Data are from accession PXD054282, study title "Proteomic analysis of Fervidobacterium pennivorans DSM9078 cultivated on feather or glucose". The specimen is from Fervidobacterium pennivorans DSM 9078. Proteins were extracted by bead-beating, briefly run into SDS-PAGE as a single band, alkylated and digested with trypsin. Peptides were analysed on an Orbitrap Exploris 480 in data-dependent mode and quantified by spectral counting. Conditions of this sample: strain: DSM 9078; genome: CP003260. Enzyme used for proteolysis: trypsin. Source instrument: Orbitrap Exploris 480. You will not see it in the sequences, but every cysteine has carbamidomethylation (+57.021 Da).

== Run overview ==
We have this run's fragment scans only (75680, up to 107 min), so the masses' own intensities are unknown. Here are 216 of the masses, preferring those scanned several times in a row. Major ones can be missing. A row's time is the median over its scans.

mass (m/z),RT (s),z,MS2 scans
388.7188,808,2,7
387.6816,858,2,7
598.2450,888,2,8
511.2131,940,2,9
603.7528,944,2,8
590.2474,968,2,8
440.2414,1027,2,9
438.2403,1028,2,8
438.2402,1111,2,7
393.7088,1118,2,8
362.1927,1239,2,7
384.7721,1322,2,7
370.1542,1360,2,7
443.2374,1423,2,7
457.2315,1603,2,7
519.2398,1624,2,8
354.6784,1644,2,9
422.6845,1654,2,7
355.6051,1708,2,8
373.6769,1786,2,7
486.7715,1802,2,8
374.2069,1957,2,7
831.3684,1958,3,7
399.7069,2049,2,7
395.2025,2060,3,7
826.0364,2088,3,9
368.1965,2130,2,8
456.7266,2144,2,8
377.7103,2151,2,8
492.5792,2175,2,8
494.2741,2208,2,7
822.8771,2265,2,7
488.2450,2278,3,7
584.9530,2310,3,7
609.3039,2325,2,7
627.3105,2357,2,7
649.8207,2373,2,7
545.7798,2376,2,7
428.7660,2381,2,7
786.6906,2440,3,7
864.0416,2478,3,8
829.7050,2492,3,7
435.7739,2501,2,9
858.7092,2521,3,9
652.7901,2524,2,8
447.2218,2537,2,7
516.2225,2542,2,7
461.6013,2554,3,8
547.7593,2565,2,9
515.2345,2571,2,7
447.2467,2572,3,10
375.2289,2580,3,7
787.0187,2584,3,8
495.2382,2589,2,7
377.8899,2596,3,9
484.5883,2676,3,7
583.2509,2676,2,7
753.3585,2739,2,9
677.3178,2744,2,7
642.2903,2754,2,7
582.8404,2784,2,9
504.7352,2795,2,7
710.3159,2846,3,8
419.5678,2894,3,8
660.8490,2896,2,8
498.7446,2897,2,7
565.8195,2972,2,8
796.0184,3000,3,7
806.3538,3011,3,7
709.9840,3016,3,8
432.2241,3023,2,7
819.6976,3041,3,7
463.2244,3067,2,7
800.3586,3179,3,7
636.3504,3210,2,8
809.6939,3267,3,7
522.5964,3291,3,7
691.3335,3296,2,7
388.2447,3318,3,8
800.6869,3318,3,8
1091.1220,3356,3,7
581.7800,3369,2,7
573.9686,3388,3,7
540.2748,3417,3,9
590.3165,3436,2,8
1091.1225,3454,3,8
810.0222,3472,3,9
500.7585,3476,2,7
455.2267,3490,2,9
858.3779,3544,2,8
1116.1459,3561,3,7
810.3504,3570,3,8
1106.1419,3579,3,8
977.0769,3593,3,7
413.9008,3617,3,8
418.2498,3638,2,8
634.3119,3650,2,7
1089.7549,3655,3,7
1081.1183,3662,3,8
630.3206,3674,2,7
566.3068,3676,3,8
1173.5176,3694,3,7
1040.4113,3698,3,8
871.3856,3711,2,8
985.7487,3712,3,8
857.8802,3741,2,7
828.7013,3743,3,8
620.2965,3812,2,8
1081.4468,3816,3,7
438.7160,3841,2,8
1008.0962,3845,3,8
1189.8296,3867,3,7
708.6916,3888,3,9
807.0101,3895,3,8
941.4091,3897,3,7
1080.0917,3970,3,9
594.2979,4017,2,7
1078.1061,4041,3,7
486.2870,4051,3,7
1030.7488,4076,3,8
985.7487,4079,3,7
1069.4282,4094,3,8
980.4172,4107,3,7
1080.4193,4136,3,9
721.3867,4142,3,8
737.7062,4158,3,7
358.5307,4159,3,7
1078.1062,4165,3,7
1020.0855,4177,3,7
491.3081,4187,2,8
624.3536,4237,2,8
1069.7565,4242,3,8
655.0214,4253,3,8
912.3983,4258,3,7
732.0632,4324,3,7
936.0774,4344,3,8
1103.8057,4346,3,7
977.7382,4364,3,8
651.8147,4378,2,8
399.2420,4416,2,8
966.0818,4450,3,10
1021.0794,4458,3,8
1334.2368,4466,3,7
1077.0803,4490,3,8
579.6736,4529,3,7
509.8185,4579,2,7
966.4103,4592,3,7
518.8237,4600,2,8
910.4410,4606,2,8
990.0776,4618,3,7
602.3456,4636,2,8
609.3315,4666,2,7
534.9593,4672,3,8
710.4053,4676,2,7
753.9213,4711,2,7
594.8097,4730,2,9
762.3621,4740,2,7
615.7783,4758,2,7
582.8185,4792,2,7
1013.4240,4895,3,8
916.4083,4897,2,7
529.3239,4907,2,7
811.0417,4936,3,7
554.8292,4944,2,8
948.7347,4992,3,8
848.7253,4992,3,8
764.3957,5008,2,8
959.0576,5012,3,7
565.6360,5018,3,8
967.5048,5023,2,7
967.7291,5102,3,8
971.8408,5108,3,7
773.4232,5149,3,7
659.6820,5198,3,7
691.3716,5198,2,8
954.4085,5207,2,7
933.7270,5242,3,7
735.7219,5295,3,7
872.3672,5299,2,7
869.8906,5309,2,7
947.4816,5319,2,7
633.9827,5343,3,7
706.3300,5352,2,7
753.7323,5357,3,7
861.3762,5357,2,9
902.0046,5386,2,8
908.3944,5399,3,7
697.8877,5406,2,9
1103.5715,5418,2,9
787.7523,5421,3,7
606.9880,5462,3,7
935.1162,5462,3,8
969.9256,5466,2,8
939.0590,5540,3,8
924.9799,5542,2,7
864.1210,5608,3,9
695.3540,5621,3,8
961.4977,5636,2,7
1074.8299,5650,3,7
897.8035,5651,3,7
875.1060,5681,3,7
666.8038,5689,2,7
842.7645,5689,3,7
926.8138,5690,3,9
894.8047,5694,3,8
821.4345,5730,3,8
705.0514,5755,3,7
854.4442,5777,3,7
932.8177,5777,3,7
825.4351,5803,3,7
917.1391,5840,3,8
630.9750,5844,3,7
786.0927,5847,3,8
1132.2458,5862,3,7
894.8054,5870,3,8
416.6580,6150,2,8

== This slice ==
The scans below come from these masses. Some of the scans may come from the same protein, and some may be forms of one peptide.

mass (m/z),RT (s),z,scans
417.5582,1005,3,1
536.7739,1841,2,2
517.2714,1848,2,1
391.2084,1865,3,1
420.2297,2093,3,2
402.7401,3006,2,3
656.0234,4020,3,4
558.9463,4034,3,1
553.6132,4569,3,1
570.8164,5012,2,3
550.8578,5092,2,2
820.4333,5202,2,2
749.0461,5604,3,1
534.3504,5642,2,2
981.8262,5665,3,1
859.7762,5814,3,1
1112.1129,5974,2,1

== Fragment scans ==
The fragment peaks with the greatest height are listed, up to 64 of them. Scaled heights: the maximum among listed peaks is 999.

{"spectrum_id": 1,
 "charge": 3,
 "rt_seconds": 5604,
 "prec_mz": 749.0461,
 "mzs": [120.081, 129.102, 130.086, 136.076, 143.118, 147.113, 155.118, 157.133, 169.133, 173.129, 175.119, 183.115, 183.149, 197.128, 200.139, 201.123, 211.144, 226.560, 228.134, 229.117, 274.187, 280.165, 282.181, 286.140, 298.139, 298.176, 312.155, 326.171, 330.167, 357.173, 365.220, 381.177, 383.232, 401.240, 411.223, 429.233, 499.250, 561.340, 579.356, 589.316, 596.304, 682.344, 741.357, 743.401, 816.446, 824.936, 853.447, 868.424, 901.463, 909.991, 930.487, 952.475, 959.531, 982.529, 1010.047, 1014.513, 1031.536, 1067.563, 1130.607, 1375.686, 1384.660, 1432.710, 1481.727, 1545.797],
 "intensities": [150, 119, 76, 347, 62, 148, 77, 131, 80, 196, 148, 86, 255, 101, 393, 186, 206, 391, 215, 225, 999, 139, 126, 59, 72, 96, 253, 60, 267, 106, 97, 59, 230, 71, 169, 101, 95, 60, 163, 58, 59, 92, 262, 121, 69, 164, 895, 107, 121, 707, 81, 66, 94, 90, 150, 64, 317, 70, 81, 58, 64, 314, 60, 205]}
Call: NIEPVEGVNYVTNNLEEAIK
ID confidence: 99%
Other possibilities: none close
Ions assigned: 129.10 [y1-H2O], 130.09 [y1-NH3], 136.08 [Imm-Y], 147.11 [y1], 200.14 [a2], 228.13 [b2], 286.14 [int(VEG)], 326.17 [int(EPV)], 357.17 [b3], 589.32 [y5], 596.30 [int(PVEGVN)], 682.34 [b6], 816.45 [y7], 930.49 [y8], 952.48 [b9], 1014.51 [y9-NH3], 1031.54 [y9], 1130.61 [y10], 1545.80 [y14-H2O]

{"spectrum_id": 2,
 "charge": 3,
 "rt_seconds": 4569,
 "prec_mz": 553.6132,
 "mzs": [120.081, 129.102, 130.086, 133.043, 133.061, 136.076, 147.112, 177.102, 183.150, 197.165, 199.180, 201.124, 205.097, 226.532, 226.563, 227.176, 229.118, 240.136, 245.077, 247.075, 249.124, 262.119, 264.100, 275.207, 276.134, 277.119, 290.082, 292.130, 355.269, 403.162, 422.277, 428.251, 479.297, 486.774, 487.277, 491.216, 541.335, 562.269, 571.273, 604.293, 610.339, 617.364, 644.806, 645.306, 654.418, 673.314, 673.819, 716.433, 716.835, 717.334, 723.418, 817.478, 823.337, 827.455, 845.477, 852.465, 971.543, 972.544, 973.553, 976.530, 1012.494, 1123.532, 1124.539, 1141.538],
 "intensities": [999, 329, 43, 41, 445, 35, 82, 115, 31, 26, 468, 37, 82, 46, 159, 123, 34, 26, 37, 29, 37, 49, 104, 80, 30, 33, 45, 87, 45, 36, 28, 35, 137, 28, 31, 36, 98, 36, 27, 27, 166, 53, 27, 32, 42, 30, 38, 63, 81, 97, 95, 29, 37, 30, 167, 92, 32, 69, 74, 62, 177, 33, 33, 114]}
Call: LLSGFECEIMGFKK
ID confidence: 99%
Other possibilities: none close
Ions assigned: 120.08 [Imm-F], 129.10 [y1-H2O], 130.09 [y1-NH3], 133.04 [Imm-C(cam)], 147.11 [y1], 177.10 [int(GF-CO)], 199.18 [a2], 201.12 [int(LS)], 205.10 [int(GF)], 227.18 [b2], 249.12 [int(FE-CO)], 275.21 [y2], 277.12 [int(FE)], 290.08 [int(EC)], 292.13 [int(SGF)], 403.16 [int(CEI)], 422.28 [y3], 479.30 [y4], 562.27 [y9-H2O^2], 571.27 [y9^2], 610.34 [y5], 644.81 [y10^2], 645.31 [y10^2 iso1], 673.31 [y11^2], 673.82 [y11^2 iso1], 716.84 [y12^2], 717.33 [y12^2 iso1], 723.42 [y6], 852.47 [y7], 1012.49 [y8], 1123.53 [y9-H2O], 1124.54 [y9-H2O iso1], 1141.54 [y9]

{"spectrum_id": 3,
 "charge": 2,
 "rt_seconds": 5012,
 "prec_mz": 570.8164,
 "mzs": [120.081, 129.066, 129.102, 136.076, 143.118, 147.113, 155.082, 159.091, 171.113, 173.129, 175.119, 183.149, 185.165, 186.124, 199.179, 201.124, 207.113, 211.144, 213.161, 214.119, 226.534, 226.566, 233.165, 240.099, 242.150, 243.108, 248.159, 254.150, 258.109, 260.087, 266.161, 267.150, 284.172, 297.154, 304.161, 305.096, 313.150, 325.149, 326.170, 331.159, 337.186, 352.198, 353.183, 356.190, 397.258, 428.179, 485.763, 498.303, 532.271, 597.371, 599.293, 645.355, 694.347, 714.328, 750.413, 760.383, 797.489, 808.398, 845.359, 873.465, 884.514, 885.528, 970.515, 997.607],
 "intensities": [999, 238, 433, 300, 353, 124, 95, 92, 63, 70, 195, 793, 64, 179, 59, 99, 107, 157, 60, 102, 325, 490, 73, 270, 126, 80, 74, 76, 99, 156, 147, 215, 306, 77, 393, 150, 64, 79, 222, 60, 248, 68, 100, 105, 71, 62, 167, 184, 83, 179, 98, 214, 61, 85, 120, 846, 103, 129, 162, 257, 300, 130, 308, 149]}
Call: GLPIDLLDER
ID confidence: 90%
Other possibilities: GLPLDLLDER 10%
Ions assigned for the first candidate: 143.12 [a2], 171.11 [b2], 175.12 [y1], 304.16 [y2], 326.17 [int(PID)], 485.76 [y8^2], 532.27 [y4], 645.36 [y5], 760.38 [y6], 873.47 [y7], 970.52 [y8]

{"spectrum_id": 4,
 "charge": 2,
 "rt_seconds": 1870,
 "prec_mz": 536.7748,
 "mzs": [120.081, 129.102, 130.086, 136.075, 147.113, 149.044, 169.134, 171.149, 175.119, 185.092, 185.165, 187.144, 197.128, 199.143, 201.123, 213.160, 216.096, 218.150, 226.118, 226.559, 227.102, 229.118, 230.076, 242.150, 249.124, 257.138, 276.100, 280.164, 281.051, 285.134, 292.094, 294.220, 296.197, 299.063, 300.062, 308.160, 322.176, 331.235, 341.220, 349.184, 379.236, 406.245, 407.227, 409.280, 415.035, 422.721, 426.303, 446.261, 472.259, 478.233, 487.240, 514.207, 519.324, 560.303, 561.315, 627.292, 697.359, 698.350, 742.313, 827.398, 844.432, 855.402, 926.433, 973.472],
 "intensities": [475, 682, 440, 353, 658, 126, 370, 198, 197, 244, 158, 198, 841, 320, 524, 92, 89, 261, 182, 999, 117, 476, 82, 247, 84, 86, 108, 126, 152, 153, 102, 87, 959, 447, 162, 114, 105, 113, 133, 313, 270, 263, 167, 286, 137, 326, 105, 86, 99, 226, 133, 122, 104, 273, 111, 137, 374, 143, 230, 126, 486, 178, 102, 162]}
Call: VEFHNDLAK
ID confidence: 99%
Other possibilities: none close
Ions assigned: 120.08 [Imm-F], 129.10 [y1-H2O], 130.09 [y1-NH3], 147.11 [y1], 201.12 [a2], 218.15 [y2], 229.12 [b2], 331.24 [y3], 349.18 [y6^2], 422.72 [y7^2], 446.26 [y4], 478.23 [y8-H2O^2], 487.24 [y8^2], 514.21 [int(FHND)], 560.30 [y5], 627.29 [b5], 697.36 [y6], 742.31 [b6], 827.40 [y7-NH3], 844.43 [y7], 855.40 [b7], 926.43 [b8], 973.47 [y8]

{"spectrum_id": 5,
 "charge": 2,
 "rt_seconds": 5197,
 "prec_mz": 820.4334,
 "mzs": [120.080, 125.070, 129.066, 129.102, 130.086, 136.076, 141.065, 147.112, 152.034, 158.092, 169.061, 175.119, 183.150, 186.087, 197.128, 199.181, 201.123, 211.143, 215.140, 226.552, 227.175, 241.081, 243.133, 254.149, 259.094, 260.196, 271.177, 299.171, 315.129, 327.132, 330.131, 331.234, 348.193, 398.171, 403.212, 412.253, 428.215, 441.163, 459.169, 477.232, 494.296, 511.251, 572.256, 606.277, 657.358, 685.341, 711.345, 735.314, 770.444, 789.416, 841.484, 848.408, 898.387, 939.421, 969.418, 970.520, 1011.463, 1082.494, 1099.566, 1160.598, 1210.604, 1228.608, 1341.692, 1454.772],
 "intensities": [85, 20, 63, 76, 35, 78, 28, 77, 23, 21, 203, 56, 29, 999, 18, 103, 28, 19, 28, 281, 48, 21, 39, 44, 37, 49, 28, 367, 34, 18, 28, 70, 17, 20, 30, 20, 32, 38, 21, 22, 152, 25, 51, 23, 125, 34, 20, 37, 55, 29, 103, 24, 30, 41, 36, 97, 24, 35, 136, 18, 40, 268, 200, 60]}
Call: GQIIEEEALYYALK
ID confidence: 99%
Other possibilities: none close
Ions assigned: 129.10 [y1-H2O], 130.09 [y1-NH3], 136.08 [Imm-Y], 147.11 [y1], 158.09 [a2], 169.06 [b2-NH3], 186.09 [b2], 199.18 [int(II-CO)], 215.14 [int(IE-CO)], 227.18 [int(II)], 241.08 [int(EE-H2O)], 243.13 [int(IE)], 259.09 [int(EE)], 260.20 [y2], 271.18 [a3], 299.17 [b3], 327.13 [int(YY)], 330.13 [int(EEA)], 331.23 [y3], 348.19 [int(ALY)], 398.17 [int(YYA)], 412.25 [b4], 459.17 [int(EEEA)], 477.23 [int(EALY)], 494.30 [y4], 511.25 [int(ALYY)], 657.36 [y5], 770.44 [y6], 841.48 [y7], 970.52 [y8], 1099.57 [y9], 1210.60 [y10-H2O], 1228.61 [y10], 1341.69 [y11], 1454.77 [y12]

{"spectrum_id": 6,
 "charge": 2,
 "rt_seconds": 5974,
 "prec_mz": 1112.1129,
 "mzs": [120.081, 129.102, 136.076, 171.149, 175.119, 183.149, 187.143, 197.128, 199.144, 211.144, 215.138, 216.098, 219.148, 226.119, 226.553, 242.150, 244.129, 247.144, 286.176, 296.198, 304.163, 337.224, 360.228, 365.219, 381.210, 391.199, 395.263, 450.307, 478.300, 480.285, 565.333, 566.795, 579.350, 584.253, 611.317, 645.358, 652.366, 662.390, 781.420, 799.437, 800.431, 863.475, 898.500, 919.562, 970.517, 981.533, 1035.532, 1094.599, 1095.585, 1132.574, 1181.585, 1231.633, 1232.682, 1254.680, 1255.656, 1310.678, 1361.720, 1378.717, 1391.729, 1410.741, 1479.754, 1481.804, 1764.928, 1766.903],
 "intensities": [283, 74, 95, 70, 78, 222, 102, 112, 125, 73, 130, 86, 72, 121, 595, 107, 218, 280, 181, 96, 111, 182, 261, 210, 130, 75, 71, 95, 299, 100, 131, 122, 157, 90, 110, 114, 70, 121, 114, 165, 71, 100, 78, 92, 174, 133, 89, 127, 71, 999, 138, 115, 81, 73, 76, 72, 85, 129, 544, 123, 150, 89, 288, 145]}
Call: FVLVPWAGVNGLPIDLLDER
ID confidence: 50%
Other possibilities: FVLVPWAGVNGLPLDLLDER 50%
Ions assigned for the first candidate: 120.08 [Imm-F], 175.12 [y1], 219.15 [a2], 247.14 [b2], 304.16 [y2], 360.23 [b3], 645.36 [y5], 970.52 [y8], 1254.68 [y11], 1410.74 [y13], 1481.80 [y14], 1764.93 [y16]

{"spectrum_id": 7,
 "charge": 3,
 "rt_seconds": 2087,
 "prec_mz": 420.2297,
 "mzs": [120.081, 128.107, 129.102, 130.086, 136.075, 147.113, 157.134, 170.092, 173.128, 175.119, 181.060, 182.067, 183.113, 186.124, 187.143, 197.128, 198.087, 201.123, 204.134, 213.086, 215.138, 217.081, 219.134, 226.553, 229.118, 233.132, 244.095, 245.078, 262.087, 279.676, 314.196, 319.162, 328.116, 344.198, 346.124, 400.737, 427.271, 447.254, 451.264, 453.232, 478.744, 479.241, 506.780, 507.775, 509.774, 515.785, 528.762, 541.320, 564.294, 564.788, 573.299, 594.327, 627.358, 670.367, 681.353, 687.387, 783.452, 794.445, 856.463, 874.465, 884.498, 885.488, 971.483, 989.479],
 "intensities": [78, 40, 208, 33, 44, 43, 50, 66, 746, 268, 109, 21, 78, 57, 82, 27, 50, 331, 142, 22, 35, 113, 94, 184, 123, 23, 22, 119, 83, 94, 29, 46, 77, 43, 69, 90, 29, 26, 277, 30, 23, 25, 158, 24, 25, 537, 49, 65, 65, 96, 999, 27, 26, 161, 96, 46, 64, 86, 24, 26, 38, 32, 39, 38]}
Call: IDETIENLRR
ID confidence: 99%
Other possibilities: none close
Ions assigned: 175.12 [y1], 187.14 [int(TI-CO)], 197.13 [int(TI-H2O)], 201.12 [a2], 215.14 [int(TI)], 217.08 [int(DE-CO)], 229.12 [b2], 245.08 [int(DE)], 279.68 [y4^2], 314.20 [y2-NH3], 344.20 [y5^2], 346.12 [int(DET)], 400.74 [y6^2], 451.26 [y7^2], 506.78 [y8-H2O^2], 515.79 [y8^2], 541.32 [y4-NH3], 564.29 [y9-H2O^2], 564.79 [y9-NH3^2], 573.30 [y9^2], 670.37 [y5-NH3], 687.39 [y5], 783.45 [y6-NH3], 884.50 [y7-NH3]
Further peaks fit a co-eluting peptide: SLNM[Oxidation]LSFKDGK [z=3] - 147.11 [y1], 204.13 [y2], 319.16 [y3], 447.25 [y4], 594.33 [y5], 681.35 [y6]

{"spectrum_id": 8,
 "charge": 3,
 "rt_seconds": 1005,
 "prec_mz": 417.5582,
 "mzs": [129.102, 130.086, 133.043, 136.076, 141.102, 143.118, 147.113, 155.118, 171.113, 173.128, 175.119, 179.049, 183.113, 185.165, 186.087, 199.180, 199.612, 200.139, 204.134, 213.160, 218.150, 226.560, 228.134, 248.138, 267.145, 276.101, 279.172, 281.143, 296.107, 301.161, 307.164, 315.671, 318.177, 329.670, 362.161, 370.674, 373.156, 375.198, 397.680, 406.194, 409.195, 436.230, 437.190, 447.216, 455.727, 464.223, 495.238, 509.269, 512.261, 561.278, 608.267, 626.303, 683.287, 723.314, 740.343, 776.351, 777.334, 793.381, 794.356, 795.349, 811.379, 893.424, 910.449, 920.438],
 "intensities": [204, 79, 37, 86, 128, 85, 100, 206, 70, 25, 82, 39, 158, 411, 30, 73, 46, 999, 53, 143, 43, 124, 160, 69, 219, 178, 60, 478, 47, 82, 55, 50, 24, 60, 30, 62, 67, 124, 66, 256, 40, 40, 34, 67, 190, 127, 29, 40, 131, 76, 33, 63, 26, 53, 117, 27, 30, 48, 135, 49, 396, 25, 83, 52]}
Call: NIIVANNHGNGK
ID confidence: 99%
Other possibilities: none close
Ions assigned: 129.10 [y1-H2O], 130.09 [y1-NH3], 143.12 [int(VA-CO)], 147.11 [y1], 171.11 [int(VA)], 185.17 [int(IV-CO)], 186.09 [int(AN)], 200.14 [a2], 204.13 [y2], 213.16 [int(IV)], 228.13 [b2], 318.18 [y3], 362.16 [y7-NH3^2], 370.67 [y7^2], 375.20 [y4], 397.68 [y8-NH3^2], 406.19 [y8^2], 437.19 [int(ANNH)], 447.22 [y9-NH3^2], 455.73 [y9^2], 512.26 [y5], 626.30 [y6], 723.31 [y7-NH3], 740.34 [y7], 794.36 [y8-NH3], 811.38 [y8], 893.42 [y9-NH3], 910.45 [y9]

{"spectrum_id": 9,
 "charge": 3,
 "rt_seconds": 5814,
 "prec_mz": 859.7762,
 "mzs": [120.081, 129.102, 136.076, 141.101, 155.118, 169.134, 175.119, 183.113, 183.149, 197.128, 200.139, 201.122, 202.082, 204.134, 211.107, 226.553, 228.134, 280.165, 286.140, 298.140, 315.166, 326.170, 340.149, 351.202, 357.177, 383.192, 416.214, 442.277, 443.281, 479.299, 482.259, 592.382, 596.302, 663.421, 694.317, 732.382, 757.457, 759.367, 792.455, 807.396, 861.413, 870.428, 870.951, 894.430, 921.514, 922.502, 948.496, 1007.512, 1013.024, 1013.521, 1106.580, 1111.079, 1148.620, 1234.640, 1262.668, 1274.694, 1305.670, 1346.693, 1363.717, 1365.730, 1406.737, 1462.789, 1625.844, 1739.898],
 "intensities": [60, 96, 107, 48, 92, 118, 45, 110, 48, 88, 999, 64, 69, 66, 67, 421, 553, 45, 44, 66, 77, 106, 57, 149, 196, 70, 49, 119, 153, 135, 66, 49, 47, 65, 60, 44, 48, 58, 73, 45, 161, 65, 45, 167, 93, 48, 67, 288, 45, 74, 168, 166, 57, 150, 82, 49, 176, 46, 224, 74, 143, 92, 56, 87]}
Relative to scan 1, this peptide measures about 332.19 Da heavier. The peaks in common include that scan's b2 and b3. Moved by the same mass: scan 1's y1 to 479.30 (y4 here), y5 to 921.51 (y8 here), y7 to 1148.62 (y10 here), y8 to 1262.67 (y11 here), y9 to 1363.72 (y12 here).
Call: NIEPVEGVNYVTNNLEEAIKFGK
ID confidence: 99%
Other possibilities: none close
Ions assigned: 120.08 [Imm-F], 129.10 [y1-H2O], 136.08 [Imm-Y], 169.13 [int(PV-CO)], 183.11 [int(VT-H2O)], 197.13 [int(PV)], 200.14 [a2], 201.12 [int(VT)], 204.13 [y2], 211.11 [b2-NH3], 228.13 [b2], 286.14 [int(VEG)], 315.17 [int(VTN)], 326.17 [int(EPV)], 340.15 [b3-NH3], 351.20 [y3], 357.18 [b3], 383.19 [int(PVEG)], 479.30 [y4], 482.26 [int(PVEGV)], 592.38 [y5], 596.30 [int(PVEGVN)], 663.42 [y6], 792.46 [y7], 921.51 [y8], 948.50 [y17^2], 1013.02 [y18^2], 1013.52 [y18^2 iso1], 1111.08 [y20^2], 1148.62 [y10], 1262.67 [y11], 1346.69 [y12-NH3], 1363.72 [y12], 1462.79 [y13], 1625.84 [y14], 1739.90 [y15]

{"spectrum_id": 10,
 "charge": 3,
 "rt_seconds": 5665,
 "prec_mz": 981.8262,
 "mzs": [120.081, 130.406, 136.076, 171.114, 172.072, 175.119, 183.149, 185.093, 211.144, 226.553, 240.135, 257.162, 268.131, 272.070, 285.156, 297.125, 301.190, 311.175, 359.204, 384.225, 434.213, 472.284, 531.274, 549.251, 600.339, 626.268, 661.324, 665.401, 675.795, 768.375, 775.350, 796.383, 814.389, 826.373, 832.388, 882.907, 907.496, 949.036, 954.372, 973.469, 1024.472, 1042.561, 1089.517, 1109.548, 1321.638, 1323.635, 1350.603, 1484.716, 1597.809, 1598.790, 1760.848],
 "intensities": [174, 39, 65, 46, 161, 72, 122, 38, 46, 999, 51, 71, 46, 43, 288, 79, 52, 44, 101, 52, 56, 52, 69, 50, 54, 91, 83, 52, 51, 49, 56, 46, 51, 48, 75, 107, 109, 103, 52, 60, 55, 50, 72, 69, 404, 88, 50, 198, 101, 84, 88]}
Call: NGILAGAAIDTWYLYPDSDHAVQLPSR
ID confidence: 90%
Other possibilities: none close
Ions assigned: 136.08 [Imm-Y], 172.07 [b2], 175.12 [y1], 257.16 [a3], 268.13 [b3-NH3], 285.16 [b3], 359.20 [y3], 472.28 [y4], 600.34 [y5], 661.32 [y12^2], 907.50 [y8], 1024.47 [y17^2], 1109.55 [y10], 1321.64 [y12], 1484.72 [y13], 1597.81 [y14], 1760.85 [y15]

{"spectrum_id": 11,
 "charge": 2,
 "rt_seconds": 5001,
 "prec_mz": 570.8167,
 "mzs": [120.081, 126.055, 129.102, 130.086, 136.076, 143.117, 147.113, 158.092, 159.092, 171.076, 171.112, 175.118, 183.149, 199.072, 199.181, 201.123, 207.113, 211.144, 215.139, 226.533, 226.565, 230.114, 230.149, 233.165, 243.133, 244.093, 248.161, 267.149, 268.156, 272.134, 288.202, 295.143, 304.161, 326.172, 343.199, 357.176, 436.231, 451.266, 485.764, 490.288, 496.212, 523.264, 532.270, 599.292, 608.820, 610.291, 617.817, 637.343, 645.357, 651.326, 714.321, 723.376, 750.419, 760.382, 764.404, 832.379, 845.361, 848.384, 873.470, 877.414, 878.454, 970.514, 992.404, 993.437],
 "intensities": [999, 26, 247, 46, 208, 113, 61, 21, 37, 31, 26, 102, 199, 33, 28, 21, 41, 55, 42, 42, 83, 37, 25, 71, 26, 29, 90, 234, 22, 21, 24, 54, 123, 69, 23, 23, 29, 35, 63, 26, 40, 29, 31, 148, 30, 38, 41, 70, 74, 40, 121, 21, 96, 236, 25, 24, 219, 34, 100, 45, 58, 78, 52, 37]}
The same precursor as scan 3 and at about the same time. Recurring here: scan 3's y1, y2, y4, y5, y6, y7, y8 and y8^2.
Call: GLPIDLLDER
ID confidence: 90%
Other possibilities: GLPLDLLDER 10%
Ions assigned for the first candidate: 143.12 [a2], 158.09 [y1-NH3], 171.11 [b2], 175.12 [y1], 304.16 [y2], 485.76 [y8^2], 532.27 [y4], 645.36 [y5], 760.38 [y6], 873.47 [y7], 970.51 [y8]

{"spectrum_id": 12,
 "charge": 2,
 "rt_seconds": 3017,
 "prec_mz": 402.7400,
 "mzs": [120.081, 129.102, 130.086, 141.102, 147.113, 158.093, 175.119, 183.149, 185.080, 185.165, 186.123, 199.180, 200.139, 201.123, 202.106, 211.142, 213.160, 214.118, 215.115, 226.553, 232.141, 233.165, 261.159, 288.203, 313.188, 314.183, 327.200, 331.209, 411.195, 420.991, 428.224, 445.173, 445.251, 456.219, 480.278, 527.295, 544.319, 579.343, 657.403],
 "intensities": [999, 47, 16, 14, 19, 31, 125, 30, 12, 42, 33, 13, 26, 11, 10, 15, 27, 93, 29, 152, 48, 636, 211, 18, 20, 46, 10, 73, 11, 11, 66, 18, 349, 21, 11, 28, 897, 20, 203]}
Call: FLVNVGR
ID confidence: 99%
Other possibilities: none close
Ions assigned: 120.08 [Imm-F], 158.09 [y1-NH3], 175.12 [y1], 185.17 [int(LV-CO)], 186.12 [int(VN-CO)], 213.16 [int(LV)], 214.12 [int(VN)], 215.12 [y2-NH3], 232.14 [y2], 233.17 [a2], 261.16 [b2], 313.19 [int(VNV)], 314.18 [y3-NH3], 327.20 [int(LVN)], 331.21 [y3], 428.22 [y4-NH3], 445.25 [y4], 527.30 [y5-NH3], 544.32 [y5], 657.40 [y6]

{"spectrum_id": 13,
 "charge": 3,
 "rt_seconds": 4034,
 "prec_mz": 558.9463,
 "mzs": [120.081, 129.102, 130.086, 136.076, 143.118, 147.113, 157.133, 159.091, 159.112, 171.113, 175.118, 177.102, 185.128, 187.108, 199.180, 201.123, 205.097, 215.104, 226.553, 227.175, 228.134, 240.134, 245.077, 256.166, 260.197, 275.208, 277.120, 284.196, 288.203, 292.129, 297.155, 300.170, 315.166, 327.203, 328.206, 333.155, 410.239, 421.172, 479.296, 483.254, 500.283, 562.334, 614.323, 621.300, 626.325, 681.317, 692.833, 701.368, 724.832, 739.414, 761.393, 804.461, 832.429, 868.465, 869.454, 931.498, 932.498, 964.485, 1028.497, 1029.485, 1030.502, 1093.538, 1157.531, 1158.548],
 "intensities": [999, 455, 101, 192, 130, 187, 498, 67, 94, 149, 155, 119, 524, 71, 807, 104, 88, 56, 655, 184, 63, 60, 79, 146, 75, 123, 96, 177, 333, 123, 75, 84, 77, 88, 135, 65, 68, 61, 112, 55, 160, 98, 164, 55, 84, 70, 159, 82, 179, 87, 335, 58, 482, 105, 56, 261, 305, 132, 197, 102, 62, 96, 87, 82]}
Against scan 2, this peptide measures about 16.00 Da heavier. The peaks in common include scan 2's b2, y1, y2 and y4. Moved by the same mass: that scan's y5 to 626.33, y6 to 739.41, y7 to 868.47, y8 to 1028.50, y9 to 1157.53.
Call: LLSGFECEIM[Oxidation]GFKK
ID confidence: 99%
Other possibilities: none close
Ions assigned: 120.08 [Imm-F], 129.10 [y1-H2O], 130.09 [y1-NH3], 147.11 [y1], 199.18 [a2], 227.18 [b2], 275.21 [y2], 292.13 [int(SGF)], 421.17 [int(SGFE)], 479.30 [y4], 500.28 [b5-H2O], 562.33 [y5-CH4SO], 626.33 [y5], 681.32 [y11^2], 692.83 [y12-CH4SO^2], 724.83 [y12^2], 739.41 [y6], 804.46 [y7-CH4SO], 868.47 [y7], 1028.50 [y8], 1093.54 [y9-CH4SO], 1157.53 [y9]
Further peaks fit a co-eluting peptide: ALVAFNPDLR [z=2] - 175.12 [y1], 185.13 [b2], 284.20 [b3], 288.20 [y2], 614.32 [y5], 761.39 [y6], 832.43 [y7], 931.50 [y8]

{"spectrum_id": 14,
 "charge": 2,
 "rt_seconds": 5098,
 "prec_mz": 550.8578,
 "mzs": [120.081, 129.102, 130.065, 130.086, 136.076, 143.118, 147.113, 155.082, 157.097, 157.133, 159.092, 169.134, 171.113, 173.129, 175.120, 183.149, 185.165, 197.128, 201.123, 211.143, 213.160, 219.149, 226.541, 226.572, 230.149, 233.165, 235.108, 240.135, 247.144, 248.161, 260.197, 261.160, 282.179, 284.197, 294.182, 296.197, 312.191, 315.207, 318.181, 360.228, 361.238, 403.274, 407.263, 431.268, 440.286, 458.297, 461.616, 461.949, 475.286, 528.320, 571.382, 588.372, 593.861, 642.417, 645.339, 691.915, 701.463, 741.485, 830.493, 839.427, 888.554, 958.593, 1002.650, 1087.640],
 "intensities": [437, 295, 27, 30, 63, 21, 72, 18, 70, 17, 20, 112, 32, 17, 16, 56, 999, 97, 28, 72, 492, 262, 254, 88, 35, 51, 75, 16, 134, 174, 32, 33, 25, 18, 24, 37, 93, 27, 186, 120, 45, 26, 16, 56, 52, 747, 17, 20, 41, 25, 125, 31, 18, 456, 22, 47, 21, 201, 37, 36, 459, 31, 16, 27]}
Call: VIFVALPLTK
ID confidence: 99%
Other possibilities: none close
Ions assigned: 120.08 [Imm-F], 129.10 [y1-H2O], 130.09 [y1-NH3], 143.12 [int(VA-CO)], 147.11 [y1], 171.11 [int(VA)], 183.15 [int(LP-CO)], 185.17 [a2], 211.14 [int(LP)], 213.16 [b2], 219.15 [int(FV-CO)], 230.15 [y2-H2O], 233.17 [int(IF-CO)], 247.14 [int(FV)], 248.16 [y2], 261.16 [int(IF)], 282.18 [int(ALP)], 284.20 [int(VAL)], 294.18 [int(PLT-H2O)], 312.19 [int(PLT)], 318.18 [int(FVA)], 360.23 [b3], 431.27 [int(IFVA)], 440.29 [y4-H2O], 458.30 [y4], 571.38 [y5], 642.42 [y6], 741.49 [y7], 888.55 [y8]
Further peaks fit a co-eluting peptide: GVLPVVEKEILSQIK [z=3] - 157.10 [b2], 260.20 [y2], 475.29 [y4], 588.37 [y5], 830.49 [y7], 958.59 [y8], 1087.64 [y9]

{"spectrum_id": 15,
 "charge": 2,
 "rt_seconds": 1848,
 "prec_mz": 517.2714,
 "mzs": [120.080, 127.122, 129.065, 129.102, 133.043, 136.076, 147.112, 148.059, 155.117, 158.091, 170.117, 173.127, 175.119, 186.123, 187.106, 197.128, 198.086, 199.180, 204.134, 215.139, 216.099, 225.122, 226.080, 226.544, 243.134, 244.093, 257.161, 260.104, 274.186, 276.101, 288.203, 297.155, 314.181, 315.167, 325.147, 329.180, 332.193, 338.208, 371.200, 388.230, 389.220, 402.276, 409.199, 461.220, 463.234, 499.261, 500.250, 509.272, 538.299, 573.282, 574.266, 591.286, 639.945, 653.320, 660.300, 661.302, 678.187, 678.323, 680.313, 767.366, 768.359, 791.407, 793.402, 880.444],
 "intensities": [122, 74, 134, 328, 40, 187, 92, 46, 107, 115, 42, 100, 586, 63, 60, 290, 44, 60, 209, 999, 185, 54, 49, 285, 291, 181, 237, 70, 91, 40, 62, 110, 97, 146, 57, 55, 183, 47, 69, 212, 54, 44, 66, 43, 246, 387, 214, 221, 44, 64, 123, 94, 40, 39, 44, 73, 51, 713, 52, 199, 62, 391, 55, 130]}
Call: EIISQMQGK
ID confidence: 99%
Other possibilities: none close
Ions assigned: 129.10 [y1-H2O], 147.11 [y1], 186.12 [y2-H2O], 187.11 [y2-NH3], 204.13 [y2], 215.14 [a2], 225.12 [b2-H2O], 243.13 [b2], 314.18 [y3-H2O], 315.17 [y3-NH3], 329.18 [int(ISQ)], 332.19 [y3], 338.21 [b3-H2O], 463.23 [y4], 574.27 [y5-NH3], 591.29 [y5], 661.30 [y6-NH3], 678.32 [y6], 791.41 [y7]

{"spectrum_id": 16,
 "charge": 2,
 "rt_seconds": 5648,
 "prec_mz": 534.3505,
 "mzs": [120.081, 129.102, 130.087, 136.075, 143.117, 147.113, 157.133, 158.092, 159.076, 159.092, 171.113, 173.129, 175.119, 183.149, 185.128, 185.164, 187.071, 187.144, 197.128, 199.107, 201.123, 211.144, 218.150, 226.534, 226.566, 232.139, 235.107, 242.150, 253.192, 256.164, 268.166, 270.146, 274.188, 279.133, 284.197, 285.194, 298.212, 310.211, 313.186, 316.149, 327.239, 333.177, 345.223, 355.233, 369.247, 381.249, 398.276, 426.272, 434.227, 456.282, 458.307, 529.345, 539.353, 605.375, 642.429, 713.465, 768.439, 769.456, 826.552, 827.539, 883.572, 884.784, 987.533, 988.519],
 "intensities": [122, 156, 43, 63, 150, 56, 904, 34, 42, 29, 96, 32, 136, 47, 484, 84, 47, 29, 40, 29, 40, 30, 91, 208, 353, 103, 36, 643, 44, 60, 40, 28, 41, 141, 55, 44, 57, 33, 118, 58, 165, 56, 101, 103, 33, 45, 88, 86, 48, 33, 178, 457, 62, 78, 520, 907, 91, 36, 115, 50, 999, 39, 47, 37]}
Call: ALGLALALLGR
ID confidence: 99%
Other possibilities: none close
Ions assigned: 143.12 [int(LG-CO)], 157.13 [a2], 158.09 [y1-NH3], 171.11 [int(LG)], 175.12 [y1], 185.13 [b2], 232.14 [y2], 242.15 [b3], 256.16 [int(ALA)], 284.20 [int(LGL)], 298.21 [int(LAL)], 327.24 [a4], 345.22 [y3], 355.23 [b4], 369.25 [int(LALA)], 398.28 [a5], 426.27 [b5], 458.31 [y4], 529.35 [y5], 539.35 [b6], 642.43 [y6], 713.47 [y7], 826.55 [y8], 883.57 [y9]

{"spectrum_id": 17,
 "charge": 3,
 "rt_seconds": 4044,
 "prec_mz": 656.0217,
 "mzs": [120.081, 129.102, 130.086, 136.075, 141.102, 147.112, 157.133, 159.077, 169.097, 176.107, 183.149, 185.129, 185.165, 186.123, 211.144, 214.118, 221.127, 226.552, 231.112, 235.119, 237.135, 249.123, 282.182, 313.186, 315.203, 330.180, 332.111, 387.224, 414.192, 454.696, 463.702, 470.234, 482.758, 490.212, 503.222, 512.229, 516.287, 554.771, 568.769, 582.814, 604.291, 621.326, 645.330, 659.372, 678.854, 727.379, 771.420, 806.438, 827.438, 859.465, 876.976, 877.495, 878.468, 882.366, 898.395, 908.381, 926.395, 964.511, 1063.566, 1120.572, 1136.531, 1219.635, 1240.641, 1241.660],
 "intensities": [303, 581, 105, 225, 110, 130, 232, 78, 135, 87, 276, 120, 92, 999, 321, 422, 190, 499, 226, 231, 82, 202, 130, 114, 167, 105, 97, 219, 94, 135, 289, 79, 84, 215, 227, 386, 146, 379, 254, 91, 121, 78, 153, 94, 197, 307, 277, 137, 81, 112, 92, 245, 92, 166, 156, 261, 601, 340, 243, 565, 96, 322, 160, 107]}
Call: NVVISPHVGGFTIEGQVGR
ID confidence: 99%
Other possibilities: none close
Ions assigned: 120.08 [Imm-F], 186.12 [a2], 214.12 [b2], 313.19 [b3], 516.29 [y5], 645.33 [y6], 678.85 [y13^2], 727.38 [y14^2], 827.44 [y16^2], 859.47 [y8], 876.98 [y17^2], 1120.57 [y11], 1219.64 [y12]

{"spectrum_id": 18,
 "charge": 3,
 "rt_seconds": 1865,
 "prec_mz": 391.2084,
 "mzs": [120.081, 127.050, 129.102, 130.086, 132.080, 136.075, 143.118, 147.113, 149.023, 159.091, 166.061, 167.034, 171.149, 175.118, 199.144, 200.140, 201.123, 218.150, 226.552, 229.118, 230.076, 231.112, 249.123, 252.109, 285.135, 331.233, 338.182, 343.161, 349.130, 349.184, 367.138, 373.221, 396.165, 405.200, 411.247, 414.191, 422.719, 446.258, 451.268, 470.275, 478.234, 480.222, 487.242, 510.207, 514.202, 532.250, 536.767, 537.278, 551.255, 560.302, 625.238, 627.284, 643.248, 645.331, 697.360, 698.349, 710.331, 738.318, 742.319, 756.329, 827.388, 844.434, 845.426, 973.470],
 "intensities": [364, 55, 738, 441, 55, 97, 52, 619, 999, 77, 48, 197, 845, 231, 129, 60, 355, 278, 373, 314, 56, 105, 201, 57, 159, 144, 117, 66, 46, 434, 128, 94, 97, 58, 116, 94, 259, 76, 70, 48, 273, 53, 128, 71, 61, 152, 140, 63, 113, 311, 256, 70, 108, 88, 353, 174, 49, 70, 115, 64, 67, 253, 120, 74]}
Compared with scan 4, the neutral mass is about 99.07 Da heavier. Shared peaks include that scan's y4, y5, y6, y6^2, y7, y7^2, y8 and y8^2.
Call: VVEFHNDLAK
ID confidence: 99%
Other possibilities: none close
Ions assigned: 120.08 [Imm-F], 129.10 [y1-H2O], 130.09 [y1-NH3], 147.11 [y1], 171.15 [a2], 199.14 [b2], 200.14 [y2-H2O], 201.12 [y2-NH3], 218.15 [y2], 229.12 [int(VE)], 230.08 [int(ND)], 252.11 [int(HN)], 285.14 [int(FH)], 331.23 [y3], 343.16 [int(NDL)], 349.18 [y6^2], 367.14 [int(HND)], 422.72 [y7^2], 446.26 [y4], 478.23 [y8-H2O^2], 480.22 [int(HNDL)], 487.24 [y8^2], 514.20 [int(FHND)], 536.77 [y9^2], 560.30 [y5], 697.36 [y6], 844.43 [y7], 973.47 [y8]

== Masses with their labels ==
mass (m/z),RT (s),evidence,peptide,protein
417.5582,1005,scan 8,NIIVANNHGNGK,Phosphoglycerate dehydrogenase-like oxidoreductase (H9UBP5)
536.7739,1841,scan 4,VEFHNDLAK,Phosphoglycerate dehydrogenase-like oxidoreductase (H9UBP5)
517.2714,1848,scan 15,EIISQMQGK,Phosphoglycerate dehydrogenase-like oxidoreductase (H9UBP5)
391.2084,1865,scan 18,VVEFHNDLAK,Phosphoglycerate dehydrogenase-like oxidoreductase (H9UBP5)
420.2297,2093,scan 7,IDETIENLRR,Phosphoglycerate dehydrogenase-like oxidoreductase (H9UBP5)
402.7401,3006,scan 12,FLVNVGR,Phosphoglycerate dehydrogenase-like oxidoreductase (H9UBP5)
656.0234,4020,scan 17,NVVISPHVGGFTIEGQVGR,Phosphoglycerate dehydrogenase-like oxidoreductase (H9UBP5)
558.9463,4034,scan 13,LLSGFECEIM[Oxidation]GFKK,Phosphoglycerate dehydrogenase-like oxidoreductase (H9UBP5)
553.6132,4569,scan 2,LLSGFECEIMGFKK,Phosphoglycerate dehydrogenase-like oxidoreductase (H9UBP5)
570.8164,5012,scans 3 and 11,GLPIDLLDER,Phosphoglycerate dehydrogenase-like oxidoreductase (H9UBP5)
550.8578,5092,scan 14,VIFVALPLTK,Phosphoglycerate dehydrogenase-like oxidoreductase (H9UBP5)
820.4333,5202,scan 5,GQIIEEEALYYALK,Phosphoglycerate dehydrogenase-like oxidoreductase (H9UBP5)
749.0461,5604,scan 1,NIEPVEGVNYVTNNLEEAIK,Phosphoglycerate dehydrogenase-like oxidoreductase (H9UBP5)
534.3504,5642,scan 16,ALGLALALLGR,Phosphoglycerate dehydrogenase-like oxidoreductase (H9UBP5)
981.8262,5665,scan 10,NGILAGAAIDTWYLYPDSDHAVQLPSR,Phosphoglycerate dehydrogenase-like oxidoreductase (H9UBP5)
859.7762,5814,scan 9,NIEPVEGVNYVTNNLEEAIKFGK,Phosphoglycerate dehydrogenase-like oxidoreductase (H9UBP5)
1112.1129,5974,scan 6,FVLVPWAGVNGLPIDLLDER (I or L uncertain),Phosphoglycerate dehydrogenase-like oxidoreductase (H9UBP5)

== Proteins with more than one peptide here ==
- Scans 1, 2, 3, 4, 5, 6, 7, 8, 9, 10, 11, 12, 13, 14, 15, 16, 17 and 18: 16 peptides of Phosphoglycerate dehydrogenase-like oxidoreductase (Ferpe_0822, H9UBP5). These scans cover residues 66-97, 103-123, 162-208, 217-273 and 281-309 of its 326 residues.